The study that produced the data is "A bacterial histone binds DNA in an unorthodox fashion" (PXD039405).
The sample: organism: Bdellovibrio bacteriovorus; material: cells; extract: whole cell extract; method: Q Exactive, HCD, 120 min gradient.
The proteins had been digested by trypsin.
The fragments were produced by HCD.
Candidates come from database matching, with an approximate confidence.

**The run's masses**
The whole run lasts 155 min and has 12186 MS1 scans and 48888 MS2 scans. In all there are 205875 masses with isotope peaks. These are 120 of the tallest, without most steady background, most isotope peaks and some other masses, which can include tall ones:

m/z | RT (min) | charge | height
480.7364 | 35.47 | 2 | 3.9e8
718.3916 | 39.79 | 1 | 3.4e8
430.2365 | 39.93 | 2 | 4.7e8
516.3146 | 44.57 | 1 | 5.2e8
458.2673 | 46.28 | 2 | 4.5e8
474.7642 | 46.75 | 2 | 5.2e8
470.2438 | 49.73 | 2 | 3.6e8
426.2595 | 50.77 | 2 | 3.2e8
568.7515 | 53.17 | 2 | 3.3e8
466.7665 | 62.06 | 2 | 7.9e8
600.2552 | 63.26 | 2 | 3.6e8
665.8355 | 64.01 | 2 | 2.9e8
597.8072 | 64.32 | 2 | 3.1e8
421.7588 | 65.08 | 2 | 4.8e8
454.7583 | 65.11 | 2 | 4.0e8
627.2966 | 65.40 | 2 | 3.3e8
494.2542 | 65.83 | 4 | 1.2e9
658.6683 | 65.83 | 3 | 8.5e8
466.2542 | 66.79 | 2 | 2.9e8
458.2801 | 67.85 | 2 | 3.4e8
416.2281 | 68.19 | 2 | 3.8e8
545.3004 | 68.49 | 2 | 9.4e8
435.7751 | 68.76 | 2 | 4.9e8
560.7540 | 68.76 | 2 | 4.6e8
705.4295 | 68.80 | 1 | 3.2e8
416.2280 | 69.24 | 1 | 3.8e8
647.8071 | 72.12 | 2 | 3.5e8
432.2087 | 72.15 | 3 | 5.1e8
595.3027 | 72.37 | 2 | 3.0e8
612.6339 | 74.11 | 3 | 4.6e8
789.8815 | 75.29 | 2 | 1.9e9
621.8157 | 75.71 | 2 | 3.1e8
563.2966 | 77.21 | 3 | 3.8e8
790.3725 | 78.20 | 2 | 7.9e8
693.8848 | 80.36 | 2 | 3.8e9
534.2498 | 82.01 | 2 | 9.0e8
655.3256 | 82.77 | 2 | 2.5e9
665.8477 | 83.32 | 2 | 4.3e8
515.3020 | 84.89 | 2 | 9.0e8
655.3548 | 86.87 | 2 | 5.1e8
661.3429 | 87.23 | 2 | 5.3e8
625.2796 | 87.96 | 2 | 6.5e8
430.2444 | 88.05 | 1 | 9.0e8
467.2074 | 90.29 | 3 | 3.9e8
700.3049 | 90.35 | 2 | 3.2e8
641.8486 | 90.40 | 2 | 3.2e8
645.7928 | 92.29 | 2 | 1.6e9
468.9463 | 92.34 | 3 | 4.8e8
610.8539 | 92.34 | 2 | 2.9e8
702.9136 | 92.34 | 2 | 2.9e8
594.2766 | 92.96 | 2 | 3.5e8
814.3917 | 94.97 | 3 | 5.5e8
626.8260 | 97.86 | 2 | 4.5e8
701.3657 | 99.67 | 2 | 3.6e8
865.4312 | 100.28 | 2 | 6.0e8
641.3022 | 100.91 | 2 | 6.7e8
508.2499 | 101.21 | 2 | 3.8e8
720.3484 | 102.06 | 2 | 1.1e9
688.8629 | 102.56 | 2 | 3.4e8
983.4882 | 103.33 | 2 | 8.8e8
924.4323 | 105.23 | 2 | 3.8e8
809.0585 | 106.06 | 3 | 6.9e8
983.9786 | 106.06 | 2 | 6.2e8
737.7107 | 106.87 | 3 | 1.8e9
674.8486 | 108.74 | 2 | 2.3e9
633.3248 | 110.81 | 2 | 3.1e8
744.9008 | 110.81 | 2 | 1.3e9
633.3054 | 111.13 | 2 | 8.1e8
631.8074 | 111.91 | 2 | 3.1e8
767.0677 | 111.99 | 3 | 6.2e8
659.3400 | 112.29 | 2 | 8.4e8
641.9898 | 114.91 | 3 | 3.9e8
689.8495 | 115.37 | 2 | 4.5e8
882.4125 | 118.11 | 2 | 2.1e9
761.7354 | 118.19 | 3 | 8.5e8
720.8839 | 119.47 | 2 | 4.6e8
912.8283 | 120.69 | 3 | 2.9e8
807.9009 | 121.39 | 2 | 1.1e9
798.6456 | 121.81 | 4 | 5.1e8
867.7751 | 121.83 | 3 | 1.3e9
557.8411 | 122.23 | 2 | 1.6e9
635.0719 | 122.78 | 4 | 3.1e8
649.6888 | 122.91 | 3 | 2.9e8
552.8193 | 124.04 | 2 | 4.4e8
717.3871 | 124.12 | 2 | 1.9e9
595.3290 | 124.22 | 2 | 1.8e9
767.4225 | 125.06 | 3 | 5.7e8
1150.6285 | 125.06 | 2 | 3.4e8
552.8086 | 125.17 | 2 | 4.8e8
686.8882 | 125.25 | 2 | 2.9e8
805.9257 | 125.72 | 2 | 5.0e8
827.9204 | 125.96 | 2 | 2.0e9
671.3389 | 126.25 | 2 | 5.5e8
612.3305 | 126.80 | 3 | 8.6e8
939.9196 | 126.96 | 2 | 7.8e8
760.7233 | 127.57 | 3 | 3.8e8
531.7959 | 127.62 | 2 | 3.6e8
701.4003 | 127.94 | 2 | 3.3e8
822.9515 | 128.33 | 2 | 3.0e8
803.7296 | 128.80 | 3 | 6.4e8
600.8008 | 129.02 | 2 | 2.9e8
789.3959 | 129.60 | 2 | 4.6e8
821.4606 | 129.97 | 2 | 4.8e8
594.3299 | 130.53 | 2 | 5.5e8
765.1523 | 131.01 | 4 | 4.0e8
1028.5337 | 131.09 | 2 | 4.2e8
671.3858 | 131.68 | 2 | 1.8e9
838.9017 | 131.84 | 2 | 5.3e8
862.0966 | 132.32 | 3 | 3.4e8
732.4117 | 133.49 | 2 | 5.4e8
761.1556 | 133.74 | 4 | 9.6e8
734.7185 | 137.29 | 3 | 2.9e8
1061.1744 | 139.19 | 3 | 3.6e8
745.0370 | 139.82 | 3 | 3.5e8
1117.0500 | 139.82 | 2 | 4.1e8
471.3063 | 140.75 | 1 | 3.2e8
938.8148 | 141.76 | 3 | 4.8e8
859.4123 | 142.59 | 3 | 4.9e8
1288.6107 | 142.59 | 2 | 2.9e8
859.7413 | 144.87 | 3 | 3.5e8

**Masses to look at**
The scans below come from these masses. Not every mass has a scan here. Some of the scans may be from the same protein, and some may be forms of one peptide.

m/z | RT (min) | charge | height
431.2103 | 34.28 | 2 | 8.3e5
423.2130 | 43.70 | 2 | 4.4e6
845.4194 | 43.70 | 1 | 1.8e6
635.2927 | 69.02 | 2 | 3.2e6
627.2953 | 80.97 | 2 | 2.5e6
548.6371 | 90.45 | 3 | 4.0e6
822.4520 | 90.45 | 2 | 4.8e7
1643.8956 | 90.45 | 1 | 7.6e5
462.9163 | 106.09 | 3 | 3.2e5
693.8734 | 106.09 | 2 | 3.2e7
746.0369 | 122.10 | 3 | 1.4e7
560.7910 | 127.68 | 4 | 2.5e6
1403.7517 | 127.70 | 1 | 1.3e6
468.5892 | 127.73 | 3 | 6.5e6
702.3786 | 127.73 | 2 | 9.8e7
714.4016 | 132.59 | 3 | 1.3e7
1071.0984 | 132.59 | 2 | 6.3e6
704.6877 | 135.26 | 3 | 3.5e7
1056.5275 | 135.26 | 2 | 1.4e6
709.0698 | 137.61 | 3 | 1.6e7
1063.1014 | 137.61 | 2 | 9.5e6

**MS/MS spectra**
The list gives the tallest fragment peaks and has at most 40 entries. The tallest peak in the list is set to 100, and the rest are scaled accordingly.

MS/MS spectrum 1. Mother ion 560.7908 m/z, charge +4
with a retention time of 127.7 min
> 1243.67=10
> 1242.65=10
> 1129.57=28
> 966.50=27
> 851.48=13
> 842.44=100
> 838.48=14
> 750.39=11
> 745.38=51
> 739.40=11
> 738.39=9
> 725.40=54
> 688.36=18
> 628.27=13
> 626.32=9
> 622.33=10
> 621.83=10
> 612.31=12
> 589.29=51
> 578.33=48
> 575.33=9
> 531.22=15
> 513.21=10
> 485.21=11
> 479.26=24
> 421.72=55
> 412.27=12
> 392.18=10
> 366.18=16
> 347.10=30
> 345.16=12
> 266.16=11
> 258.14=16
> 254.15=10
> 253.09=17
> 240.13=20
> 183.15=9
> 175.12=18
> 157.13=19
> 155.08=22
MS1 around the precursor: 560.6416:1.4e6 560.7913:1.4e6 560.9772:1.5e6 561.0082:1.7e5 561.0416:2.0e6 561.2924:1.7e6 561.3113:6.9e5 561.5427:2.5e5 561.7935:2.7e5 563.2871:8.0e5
Possible identities:
1. AIC[Carbamidomethyl]ADPIGSILYDLYYHKK	99%
Marked peaks: int. C[Carbamidomethyl]AD (347.10), y8 (1129.57), y7 (966.50), int. IGS-H2O (240.13), a2 (157.13), int. IGS (258.14), b5 (531.22), b6 (628.27), y6 (851.48), y3 (412.27), b3 (345.16), y12(2+) (750.39), y9 (1242.65), y9(2+) M+1 (622.33), y9(2+) (621.83), int. LYD (392.18), b5-H2O (513.21), y4 (575.33), y5 (738.39)

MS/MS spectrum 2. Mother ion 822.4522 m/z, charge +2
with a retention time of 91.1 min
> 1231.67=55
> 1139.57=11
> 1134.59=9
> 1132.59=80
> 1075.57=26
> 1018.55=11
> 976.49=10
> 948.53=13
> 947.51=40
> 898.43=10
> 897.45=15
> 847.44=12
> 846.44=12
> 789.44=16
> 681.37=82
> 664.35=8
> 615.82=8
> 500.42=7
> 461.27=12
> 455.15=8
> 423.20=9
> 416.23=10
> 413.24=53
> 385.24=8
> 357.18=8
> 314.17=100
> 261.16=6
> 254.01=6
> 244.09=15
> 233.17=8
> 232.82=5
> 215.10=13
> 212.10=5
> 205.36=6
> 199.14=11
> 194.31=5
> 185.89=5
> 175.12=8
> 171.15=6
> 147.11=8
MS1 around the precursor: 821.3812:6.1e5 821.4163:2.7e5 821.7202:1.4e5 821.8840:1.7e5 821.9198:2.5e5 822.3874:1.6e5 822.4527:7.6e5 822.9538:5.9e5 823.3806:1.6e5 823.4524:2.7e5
Possible identities:
1. VDVVVGGAGTGGTLSGVAK	99%
Marked peaks: b3 (314.17), y14 (1132.59), y15 (1231.67), b4 (413.24), y11 (947.51), y13 (1075.57), y9 (789.44), b2 (215.10), y5 (461.27), int. VV (199.14), y12 (1018.55), a4 (385.24), y1 (147.11), int. VV-CO (171.15)

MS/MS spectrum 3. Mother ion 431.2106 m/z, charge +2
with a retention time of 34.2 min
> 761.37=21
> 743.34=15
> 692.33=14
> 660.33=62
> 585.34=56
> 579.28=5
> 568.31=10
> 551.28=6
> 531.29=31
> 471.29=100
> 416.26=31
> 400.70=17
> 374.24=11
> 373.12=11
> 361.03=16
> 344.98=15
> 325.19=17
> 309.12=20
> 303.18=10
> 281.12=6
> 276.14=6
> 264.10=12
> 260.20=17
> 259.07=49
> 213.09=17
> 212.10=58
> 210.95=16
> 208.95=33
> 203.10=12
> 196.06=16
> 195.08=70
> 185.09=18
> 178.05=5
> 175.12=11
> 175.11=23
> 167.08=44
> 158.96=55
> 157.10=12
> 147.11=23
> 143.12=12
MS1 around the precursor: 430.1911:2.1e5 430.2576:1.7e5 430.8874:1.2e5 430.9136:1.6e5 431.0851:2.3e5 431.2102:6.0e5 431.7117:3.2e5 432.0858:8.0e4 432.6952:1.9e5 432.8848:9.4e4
Possible identities:
1. EM[Oxidation]NPNIK	98%
Marked peaks: y4 (471.29), y5 (585.34), b2-H2O (259.07), y1 (147.11), y2 (260.20), b2-CH4SO (213.09), int. PNI (325.19), y3 (374.24), b3-H2O (373.12), y5-NH3 (568.31)

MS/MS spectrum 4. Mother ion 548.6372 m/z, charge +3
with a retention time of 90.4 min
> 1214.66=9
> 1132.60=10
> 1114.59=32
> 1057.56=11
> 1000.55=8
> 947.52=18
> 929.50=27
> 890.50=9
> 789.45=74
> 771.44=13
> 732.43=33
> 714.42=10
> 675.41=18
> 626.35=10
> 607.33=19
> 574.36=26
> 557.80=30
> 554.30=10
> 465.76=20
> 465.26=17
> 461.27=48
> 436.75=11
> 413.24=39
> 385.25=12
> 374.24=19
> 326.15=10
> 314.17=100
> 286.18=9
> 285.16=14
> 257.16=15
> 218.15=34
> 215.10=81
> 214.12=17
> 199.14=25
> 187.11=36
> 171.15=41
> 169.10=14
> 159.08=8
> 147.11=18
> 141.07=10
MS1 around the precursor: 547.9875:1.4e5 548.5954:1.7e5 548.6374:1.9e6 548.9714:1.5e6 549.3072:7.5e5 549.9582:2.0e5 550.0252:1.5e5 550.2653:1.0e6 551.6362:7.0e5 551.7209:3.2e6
The same neutral mass as scan 2, in a different charge state. The peaks in common include scan 2's b2, b3, b4, y1, y5, y9, y11 and y14.
Possible identities:
1. VDVVVGGAGTGGTLSGVAK	99%
Marked peaks: b3 (314.17), b2 (215.10), y9 (789.45), y5 (461.27), int. VV-CO (171.15), b4 (413.24), a2 (187.11), y2 (218.15), y8 (732.43), y14-H2O (1114.59), y14-H2O(2+) (557.80), y11-H2O (929.50), y6 (574.36), int. VV (199.14), y15-H2O(2+) (607.33), y4 (374.24), y1 (147.11), y11 (947.52), y7 (675.41), int. VGG (214.12), y11-H2O(2+) (465.26), int. VGGA (285.16), y9-H2O (771.44), a4 (385.25), y13-H2O (1057.56), y10-H2O(2+) (436.75), y14 (1132.60), int. GT-H2O (141.07), b7 (626.35), y8-H2O (714.42), a3 (286.18), y10 (890.50), int. GT (159.08), y12-H2O (1000.55)

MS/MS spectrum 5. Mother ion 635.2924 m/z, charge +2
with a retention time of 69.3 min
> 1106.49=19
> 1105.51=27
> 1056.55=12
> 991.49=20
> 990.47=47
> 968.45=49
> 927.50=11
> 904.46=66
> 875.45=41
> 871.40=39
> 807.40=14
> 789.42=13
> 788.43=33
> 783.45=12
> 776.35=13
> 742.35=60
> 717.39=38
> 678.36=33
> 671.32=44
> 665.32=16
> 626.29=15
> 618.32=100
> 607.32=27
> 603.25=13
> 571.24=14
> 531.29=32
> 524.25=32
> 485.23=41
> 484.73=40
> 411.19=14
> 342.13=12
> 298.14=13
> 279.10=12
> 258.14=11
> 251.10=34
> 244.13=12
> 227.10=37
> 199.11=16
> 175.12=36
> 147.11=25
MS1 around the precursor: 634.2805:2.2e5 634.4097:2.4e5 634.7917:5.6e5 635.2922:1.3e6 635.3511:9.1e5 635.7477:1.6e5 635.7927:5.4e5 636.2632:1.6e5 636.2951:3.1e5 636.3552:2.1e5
Possible identities:
1. VSDPEAFTM[Oxidation]TR	98%
Marked peaks: y8-CH4SO (904.46), y6 (742.35), y8 (968.45), y5 (671.32), y8(2+) M+1 (485.23), y8(2+) (484.73), y7 (871.40), y1 (175.12), y6-CH4SO (678.36), y4 (524.25), y5-CH4SO (607.32), p-H2O(2+) (626.29), y7-CH4SO (807.40), int. PEA (298.14), int. DPE (342.13)
Apparently also in the isolation window: YDDSAVSGIADR, charge 2, m/z 634.79; its peaks: b2 (279.10), y5 (531.29), y6 (618.32), y7 (717.39), y8 (788.43), y9 (875.45), y11 (1105.51)

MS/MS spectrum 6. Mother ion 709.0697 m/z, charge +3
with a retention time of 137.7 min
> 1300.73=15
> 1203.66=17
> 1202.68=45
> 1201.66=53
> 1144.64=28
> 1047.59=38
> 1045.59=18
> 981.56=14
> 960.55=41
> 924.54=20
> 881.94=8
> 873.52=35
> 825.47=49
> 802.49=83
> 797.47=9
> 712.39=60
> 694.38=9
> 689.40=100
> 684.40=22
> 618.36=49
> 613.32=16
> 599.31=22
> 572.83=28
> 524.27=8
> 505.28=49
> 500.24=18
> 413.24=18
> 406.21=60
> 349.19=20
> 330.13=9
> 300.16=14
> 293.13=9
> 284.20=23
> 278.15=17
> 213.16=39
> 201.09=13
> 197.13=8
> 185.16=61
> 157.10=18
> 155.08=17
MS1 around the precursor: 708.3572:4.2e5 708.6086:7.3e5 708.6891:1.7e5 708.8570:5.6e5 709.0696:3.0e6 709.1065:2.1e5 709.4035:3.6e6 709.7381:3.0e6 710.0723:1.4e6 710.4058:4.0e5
Possible identities:
1. LVAEEGLLVGPSSALALVGAMK	99%
Marked peaks: y7 (689.40), y8 (802.49), a2 (185.16), b7 (712.39), y4 (406.21), y13 (1201.66), y5 (505.28), y6 (618.36), b8 (825.47), y10 (960.55), b2 (213.16), y11 (1047.59), y9 (873.52), y12 (1144.64), y12(2+) (572.83), b3 (284.20), b6 (599.31), y3 (349.19), b9 (924.54), b4 (413.24), int. VG (157.10), y2 (278.15), int. GP (155.08), y14 (1300.73), b10 (981.56), int. VAE (300.16), int. AE (201.09), b7-H2O (694.38), int. AEE (330.13), b5-H2O (524.27)

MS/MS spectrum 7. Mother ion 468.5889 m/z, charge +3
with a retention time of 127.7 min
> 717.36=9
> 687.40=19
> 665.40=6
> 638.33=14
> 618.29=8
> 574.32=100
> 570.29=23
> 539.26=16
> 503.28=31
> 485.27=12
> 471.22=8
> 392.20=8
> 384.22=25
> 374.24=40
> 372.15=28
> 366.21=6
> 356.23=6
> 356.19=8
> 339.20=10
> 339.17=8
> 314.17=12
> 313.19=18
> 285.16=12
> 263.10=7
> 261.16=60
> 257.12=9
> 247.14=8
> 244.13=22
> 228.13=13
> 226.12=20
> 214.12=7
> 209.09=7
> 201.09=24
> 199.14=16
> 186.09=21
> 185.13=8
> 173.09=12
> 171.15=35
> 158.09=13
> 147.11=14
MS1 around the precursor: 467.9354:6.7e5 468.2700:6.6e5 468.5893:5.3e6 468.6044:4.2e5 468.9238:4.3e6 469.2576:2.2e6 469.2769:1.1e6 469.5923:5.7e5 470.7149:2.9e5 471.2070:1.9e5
Possible identities:
1. VVNAADFLAELNK	99%
Marked peaks: y5 (574.32), y2 (261.16), y3 (374.24), a2 (171.15), y4 (503.28), int. NAAD (372.15), b4 (384.22), int. AE (201.09), b6 (570.29), y2-NH3 (244.13), int. NA (186.09), y6 (687.40), b3 (313.19), b2 (199.14), y1 (147.11), int. NA-CO (158.09), int. LAE (314.17), int. AE-CO (173.09), y4-H2O (485.27), b7 (717.36), int. NAA (257.12), int. VNAA (356.19), int. LA (185.13), int. VN (214.12), int. DF (263.10), b4-H2O (366.21), y3-H2O (356.23)
Apparently also in the isolation window: QVGVPALVVFMNK, charge 3, m/z 467.94; its peaks: b2 (228.13), b3 (285.16), y3 (392.20), y4 (539.26), y5 (638.33), b7 (665.40)

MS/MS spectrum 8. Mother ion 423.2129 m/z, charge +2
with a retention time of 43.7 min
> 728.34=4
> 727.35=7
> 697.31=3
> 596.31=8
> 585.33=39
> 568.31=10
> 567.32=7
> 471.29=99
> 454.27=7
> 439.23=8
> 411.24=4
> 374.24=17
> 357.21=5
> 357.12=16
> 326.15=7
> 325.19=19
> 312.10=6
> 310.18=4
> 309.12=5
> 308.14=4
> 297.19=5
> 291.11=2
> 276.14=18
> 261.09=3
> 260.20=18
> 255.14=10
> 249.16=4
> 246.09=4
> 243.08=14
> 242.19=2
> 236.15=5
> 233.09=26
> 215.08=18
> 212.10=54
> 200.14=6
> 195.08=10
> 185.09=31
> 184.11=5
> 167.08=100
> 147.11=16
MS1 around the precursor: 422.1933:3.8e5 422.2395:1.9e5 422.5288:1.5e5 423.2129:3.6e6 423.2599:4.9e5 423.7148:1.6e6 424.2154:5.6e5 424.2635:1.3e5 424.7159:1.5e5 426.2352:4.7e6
Relative to scan 3, this peptide measures about 16.00 Da lighter. Recurring here: scan 3's y1, y2, y3, y4 and y5.
Possible identities:
1. EMNPNIK	99%
Marked peaks: y4 (471.29), int. NP (212.10), y5 (585.33), a2 (233.09), int. PNI (325.19), y2 (260.20), y3 (374.24), y1 (147.11), b3-H2O (357.12), b2-H2O (243.08), y5-NH3 (568.31), int. NPNI (439.23), int. NPN (326.15), y4-NH3 (454.27), y3-NH3 (357.21), int. NP-CO (184.11), y4(2+) (236.15), int. MN (246.09), b2 (261.09), y2-H2O (242.19)

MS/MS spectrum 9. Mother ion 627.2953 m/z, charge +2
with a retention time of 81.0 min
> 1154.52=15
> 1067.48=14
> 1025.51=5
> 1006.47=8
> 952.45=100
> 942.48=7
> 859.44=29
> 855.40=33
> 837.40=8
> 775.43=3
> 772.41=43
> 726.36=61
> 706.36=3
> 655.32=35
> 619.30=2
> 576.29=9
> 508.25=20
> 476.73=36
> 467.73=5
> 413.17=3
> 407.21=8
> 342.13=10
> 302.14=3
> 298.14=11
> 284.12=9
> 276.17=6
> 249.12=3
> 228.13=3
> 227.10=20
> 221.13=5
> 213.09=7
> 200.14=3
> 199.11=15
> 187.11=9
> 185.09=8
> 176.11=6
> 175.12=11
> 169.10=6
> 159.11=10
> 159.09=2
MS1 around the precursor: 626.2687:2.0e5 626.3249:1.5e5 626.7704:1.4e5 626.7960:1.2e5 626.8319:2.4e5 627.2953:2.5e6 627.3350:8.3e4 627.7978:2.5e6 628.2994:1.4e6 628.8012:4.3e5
Relative to scan 5, the neutral mass is about 15.99 Da lighter. The peaks in common include scan 5's y1. Moved by the same mass: that scan's y4 to 508.25, y5 to 655.32, y6 to 726.36, y7 to 855.40, y8 to 952.45.
Possible identities:
1. VSDPEAFTMTR	99%
Marked peaks: y8 (952.45), y6 (726.36), y8(2+) (476.73), y5 (655.32), y7 (855.40), y4 (508.25), int. PE (227.10), int. PE-CO (199.11), y10 (1154.52), y9 (1067.48), int. PEA (298.14), y1 (175.12), a2 (159.11), b3-H2O (284.12), b2 (187.11), y7-H2O (837.40), y3 (407.21), int. DP-CO (185.09), int. DP (213.09), b2-H2O (169.10), y2 (276.17), y8-H2O(2+) (467.73), int. DPEA (413.17), b3 (302.14)
Apparently also in the isolation window: FTM[Oxidation]SPVTNWR, charge 2, m/z 627.80; its peaks: b2 (249.12), y4 (576.29), y6 (772.41), y7 (859.44), y8 (1006.47)

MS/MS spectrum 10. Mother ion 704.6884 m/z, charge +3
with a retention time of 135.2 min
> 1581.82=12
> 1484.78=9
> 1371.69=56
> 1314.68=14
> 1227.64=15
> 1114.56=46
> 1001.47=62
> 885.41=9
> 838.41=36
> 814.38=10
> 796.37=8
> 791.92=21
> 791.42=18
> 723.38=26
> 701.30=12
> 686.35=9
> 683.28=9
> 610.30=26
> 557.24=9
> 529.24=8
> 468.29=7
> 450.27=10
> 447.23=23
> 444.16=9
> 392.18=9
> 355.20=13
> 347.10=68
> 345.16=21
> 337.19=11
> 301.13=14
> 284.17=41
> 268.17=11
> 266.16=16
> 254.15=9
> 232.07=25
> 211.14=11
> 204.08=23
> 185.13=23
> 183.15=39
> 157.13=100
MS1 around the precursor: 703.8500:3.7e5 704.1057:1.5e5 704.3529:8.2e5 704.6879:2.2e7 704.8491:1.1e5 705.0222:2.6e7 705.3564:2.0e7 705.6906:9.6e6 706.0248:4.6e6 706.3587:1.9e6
Compared with scan 1, this peptide measures about 128.09 Da lighter. Shared peaks include scan 1's b3. Moved by the same mass: that scan's y3 to 284.17 (y2 here), y4 to 447.23 (y3 here), y5 to 610.30 (y4 here), y6 to 723.38 (y5 here), y7 to 838.41 (y6 here).
Possible identities:
1. AIC[Carbamidomethyl]ADPIGSILYDLYYHK	99%
Marked peaks: a2 (157.13), int. C[Carbamidomethyl]AD (347.10), y7 (1001.47), y11 (1371.69), y8 (1114.56), y2 (284.17), int. PI-CO (183.15), y6 (838.41), y5 (723.38), y4 (610.30), int. C[Carbamidomethyl]A (232.07), y3 (447.23), int. C[Carbamidomethyl]A-CO (204.08), b2 (185.13), b3 (345.16), y13(2+) M+1 (791.92), y13(2+) (791.42), y2-H2O (266.16), y9 (1227.64), int. YH (301.13), y10 (1314.68), int. PIGS (355.20), y13 (1581.82), int. PIG (268.17), int. PI (211.14), int. C[Carbamidomethyl]ADP (444.16), b9 (885.41), y11(2+) (686.35), y12 (1484.78), int. LYD (392.18), int. PIGSI (468.29)

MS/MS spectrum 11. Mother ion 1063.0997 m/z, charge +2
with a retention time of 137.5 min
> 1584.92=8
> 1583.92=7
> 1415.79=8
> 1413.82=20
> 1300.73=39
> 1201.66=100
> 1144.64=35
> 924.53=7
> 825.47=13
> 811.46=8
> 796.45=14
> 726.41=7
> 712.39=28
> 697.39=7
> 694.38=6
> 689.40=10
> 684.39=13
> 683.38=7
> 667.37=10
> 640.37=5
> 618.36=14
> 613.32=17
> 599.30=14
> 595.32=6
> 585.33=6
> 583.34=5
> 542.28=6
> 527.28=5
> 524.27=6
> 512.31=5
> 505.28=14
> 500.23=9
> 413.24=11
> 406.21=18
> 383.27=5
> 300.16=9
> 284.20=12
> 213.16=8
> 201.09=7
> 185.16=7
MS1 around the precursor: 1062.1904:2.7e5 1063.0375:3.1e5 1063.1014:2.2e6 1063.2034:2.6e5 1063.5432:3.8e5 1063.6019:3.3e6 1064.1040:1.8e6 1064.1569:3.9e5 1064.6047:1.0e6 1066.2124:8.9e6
The same neutral mass as scan 6, at another charge and at about the same time. Shared peaks include scan 6's b8, y4, y5, y6, y7, y12, y13 and y14.
Possible identities:
1. LVAEEGLLVGPSSALALVGAMK	99%
Marked peaks: y13 (1201.66), y14 (1300.73), y12 (1144.64), b7 (712.39), y15 (1413.82), y4 (406.21), b6 (599.30), y5 (505.28), y6 (618.36), b8 (825.47), b3 (284.20), b4 (413.24), y7 (689.40), int. VAE (300.16), y17 M+1 (1584.92), b2 (213.16), int. AE (201.09), y17 (1583.92), a2 (185.16), b7-H2O (694.38), b5-H2O (524.27), b5 (542.28), int. PSSALA (527.28), int. GLLV (383.27)

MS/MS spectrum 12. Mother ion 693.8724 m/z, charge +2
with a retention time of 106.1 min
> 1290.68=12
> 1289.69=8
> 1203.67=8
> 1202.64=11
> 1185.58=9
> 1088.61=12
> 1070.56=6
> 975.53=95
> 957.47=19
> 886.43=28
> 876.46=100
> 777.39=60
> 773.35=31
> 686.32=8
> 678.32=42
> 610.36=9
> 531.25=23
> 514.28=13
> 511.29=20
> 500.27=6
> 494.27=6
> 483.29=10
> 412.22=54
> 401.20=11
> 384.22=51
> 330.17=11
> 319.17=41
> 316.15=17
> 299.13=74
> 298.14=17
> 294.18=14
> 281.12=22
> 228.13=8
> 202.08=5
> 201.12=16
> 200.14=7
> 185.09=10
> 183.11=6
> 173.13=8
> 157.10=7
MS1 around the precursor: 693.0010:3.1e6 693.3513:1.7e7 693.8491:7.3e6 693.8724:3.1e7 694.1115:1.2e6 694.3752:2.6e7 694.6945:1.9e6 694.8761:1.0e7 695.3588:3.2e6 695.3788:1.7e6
Possible identities:
1. PSNIVVVFPDSGR	99%
Marked peaks: y8 (876.46), y9 (975.53), b3 (299.13), y7 (777.39), b4 (412.22), a4 (384.22), y6 (678.32), y3 (319.17), y5 (531.25), b3-H2O (281.12), b5 (511.29), y10 (1088.61), b2 (185.09), a5 (483.29), b6 (610.36), y12 (1289.69), int. NI (228.13), int. NI-CO (200.14), a2 (157.10), b5-NH3 (494.27), int. SN (202.08)

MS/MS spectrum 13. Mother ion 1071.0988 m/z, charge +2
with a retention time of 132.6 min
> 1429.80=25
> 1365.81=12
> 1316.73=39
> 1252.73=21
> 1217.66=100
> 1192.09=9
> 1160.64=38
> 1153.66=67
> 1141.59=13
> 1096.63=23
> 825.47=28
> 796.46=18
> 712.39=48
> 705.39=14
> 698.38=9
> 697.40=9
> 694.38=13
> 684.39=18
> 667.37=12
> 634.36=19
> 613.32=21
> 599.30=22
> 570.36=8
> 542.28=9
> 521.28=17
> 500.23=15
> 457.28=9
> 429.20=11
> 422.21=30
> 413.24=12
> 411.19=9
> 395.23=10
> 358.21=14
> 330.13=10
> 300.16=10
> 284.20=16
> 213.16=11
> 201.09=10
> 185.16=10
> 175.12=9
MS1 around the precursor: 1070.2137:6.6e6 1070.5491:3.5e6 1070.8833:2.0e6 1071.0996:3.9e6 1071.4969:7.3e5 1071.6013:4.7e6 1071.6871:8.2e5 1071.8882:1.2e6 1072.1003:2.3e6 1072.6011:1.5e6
Compared with scan 6, the neutral mass is about 16.00 Da heavier. The peaks in common include scan 6's b2, b3, b4, b6, b7 and b8. Shifted by that mass: scan 6's y4 to 422.21, y5 to 521.28, y6 to 634.36, y7 to 705.39, y12 to 1160.64.
Possible identities:
1. LVAEEGLLVGPSSALALVGAM[Oxidation]K	99%
Marked peaks: y13 (1217.66), y13-CH4SO (1153.66), b7 (712.39), y14 (1316.73), y12 (1160.64), y4 (422.21), b8 (825.47), y15 (1429.80), y12-CH4SO (1096.63), b6 (599.30), y14-CH4SO (1252.73), y6 (634.36), a7 (684.39), y5 (521.28), b3 (284.20), y4-CH4SO (358.21), y7 (705.39), b7-H2O (694.38), b4 (413.24), y15-CH4SO (1365.81), int. VAEE (429.20), b2 (213.16), int. AE (201.09), int. VAE (300.16), int. AEE (330.13), a2 (185.16), b4-H2O (395.23), y5-CH4SO (457.28), b5 (542.28), y6-CH4SO (570.36)

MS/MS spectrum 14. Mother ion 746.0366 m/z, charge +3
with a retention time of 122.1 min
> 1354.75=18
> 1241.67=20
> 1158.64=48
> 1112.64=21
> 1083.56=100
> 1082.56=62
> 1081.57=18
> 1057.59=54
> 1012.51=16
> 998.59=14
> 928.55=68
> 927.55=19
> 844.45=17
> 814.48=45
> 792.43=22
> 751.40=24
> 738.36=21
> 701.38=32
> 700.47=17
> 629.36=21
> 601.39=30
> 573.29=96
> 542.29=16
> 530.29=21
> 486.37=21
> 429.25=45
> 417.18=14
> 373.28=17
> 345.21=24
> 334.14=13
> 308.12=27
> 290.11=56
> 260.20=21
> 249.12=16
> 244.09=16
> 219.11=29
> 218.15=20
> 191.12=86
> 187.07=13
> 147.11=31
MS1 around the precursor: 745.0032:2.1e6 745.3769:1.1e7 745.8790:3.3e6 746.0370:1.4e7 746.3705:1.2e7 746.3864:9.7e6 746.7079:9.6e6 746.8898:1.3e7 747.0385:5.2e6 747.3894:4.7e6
Possible identities:
1. AFNDTWM[Oxidation]IENALLKPEEAK	99%
Marked peaks: y5 (573.29), a2 (191.12), y6 (701.38), y1 (147.11), b2 (219.11), y13(2+) (751.40), y10 (1112.64), y11 (1241.67), y2 (218.15), y8 (927.55), y12 (1354.75), y14(2+) (844.45), y9 (998.59)

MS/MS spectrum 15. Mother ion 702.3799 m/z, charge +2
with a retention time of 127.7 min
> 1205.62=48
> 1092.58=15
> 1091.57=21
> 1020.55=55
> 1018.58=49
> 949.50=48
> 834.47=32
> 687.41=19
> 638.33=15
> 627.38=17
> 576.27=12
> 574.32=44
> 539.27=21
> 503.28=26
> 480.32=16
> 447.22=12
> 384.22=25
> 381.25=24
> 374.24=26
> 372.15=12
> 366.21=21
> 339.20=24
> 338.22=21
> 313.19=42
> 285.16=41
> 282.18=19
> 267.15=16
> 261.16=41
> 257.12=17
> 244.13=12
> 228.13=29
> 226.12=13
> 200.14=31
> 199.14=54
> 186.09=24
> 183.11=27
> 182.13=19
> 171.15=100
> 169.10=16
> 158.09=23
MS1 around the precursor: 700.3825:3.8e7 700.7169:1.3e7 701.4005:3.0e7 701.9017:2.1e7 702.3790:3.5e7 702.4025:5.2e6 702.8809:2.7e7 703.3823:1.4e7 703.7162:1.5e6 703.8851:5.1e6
The same neutral mass as scan 7, in a different charge state and at about the same time. The peaks in common include scan 7's b2, b3, b4, y2, y3, y4, y5 and y6.
Possible identities:
1. VVNAADFLAELNK	99%
Marked peaks: a2 (171.15), y9 (1020.55), b2 (199.14), y11 (1205.62), y8 (949.50), y5 (574.32), b3 (313.19), y2 (261.16), y7 (834.47), y4 (503.28), y3 (374.24), b4 (384.22), int. NA (186.09), int. NA-CO (158.09), b4-H2O (366.21), y10 (1091.57), y6 (687.41), int. NAA (257.12), y2-NH3 (244.13), int. ADFL (447.22), int. NAAD (372.15)
Apparently also in the isolation window: QVGVPALVVFMNK, charge 2, m/z 701.40; its peaks: b2 (228.13), b3 (285.16), y4 (539.27), y5 (638.33), y9 (1018.58)

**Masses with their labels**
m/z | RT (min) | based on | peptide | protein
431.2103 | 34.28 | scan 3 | EM[Oxidation]NPNIK | Cystathionine beta-synthase (Q6MGX3)
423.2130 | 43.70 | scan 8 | EMNPNIK | Cystathionine beta-synthase (Q6MGX3)
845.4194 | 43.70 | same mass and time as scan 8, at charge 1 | EMNPNIK | Cystathionine beta-synthase (Q6MGX3)
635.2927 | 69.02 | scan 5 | VSDPEAFTM[Oxidation]TR | Cystathionine beta-synthase (Q6MGX3)
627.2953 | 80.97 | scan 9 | VSDPEAFTMTR | Cystathionine beta-synthase (Q6MGX3)
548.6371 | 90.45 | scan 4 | VDVVVGGAGTGGTLSGVAK | Cystathionine beta-synthase (Q6MGX3)
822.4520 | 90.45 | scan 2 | VDVVVGGAGTGGTLSGVAK | Cystathionine beta-synthase (Q6MGX3)
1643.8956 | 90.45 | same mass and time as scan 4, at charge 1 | VDVVVGGAGTGGTLSGVAK | Cystathionine beta-synthase (Q6MGX3)
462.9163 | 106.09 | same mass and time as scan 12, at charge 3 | PSNIVVVFPDSGR | Cystathionine beta-synthase (Q6MGX3)
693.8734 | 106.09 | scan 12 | PSNIVVVFPDSGR | Cystathionine beta-synthase (Q6MGX3)
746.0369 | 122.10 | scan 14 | AFNDTWM[Oxidation]IENALLKPEEAK | Cystathionine beta-synthase (Q6MGX3)
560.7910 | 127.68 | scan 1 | AIC[Carbamidomethyl]ADPIGSILYDLYYHKK | Cystathionine beta-synthase (Q6MGX3)
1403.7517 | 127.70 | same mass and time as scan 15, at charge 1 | VVNAADFLAELNK | Cystathionine beta-synthase (Q6MGX3)
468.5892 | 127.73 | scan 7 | VVNAADFLAELNK | Cystathionine beta-synthase (Q6MGX3)
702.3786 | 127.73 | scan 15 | VVNAADFLAELNK | Cystathionine beta-synthase (Q6MGX3)
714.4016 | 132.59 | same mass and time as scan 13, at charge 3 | LVAEEGLLVGPSSALALVGAM[Oxidation]K | Cystathionine beta-synthase (Q6MGX3)
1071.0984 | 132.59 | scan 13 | LVAEEGLLVGPSSALALVGAM[Oxidation]K | Cystathionine beta-synthase (Q6MGX3)
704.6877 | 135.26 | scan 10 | AIC[Carbamidomethyl]ADPIGSILYDLYYHK | Cystathionine beta-synthase (Q6MGX3)
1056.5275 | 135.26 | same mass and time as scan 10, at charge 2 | AIC[Carbamidomethyl]ADPIGSILYDLYYHK | Cystathionine beta-synthase (Q6MGX3)
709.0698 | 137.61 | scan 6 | LVAEEGLLVGPSSALALVGAMK | Cystathionine beta-synthase (Q6MGX3)
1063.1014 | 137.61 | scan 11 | LVAEEGLLVGPSSALALVGAMK | Cystathionine beta-synthase (Q6MGX3)

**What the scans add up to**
- Scans 1, 2, 3, 4, 5, 6, 7, 8, 9, 10, 11, 12, 13, 14 and 15: 9 peptides of Cystathionine beta-synthase (Bd3796, Q6MGX3). These scans cover residues 173-191, 195-220, 253-263, 265-286, 294-306, 312-330 and 336-348 of its 348 residues.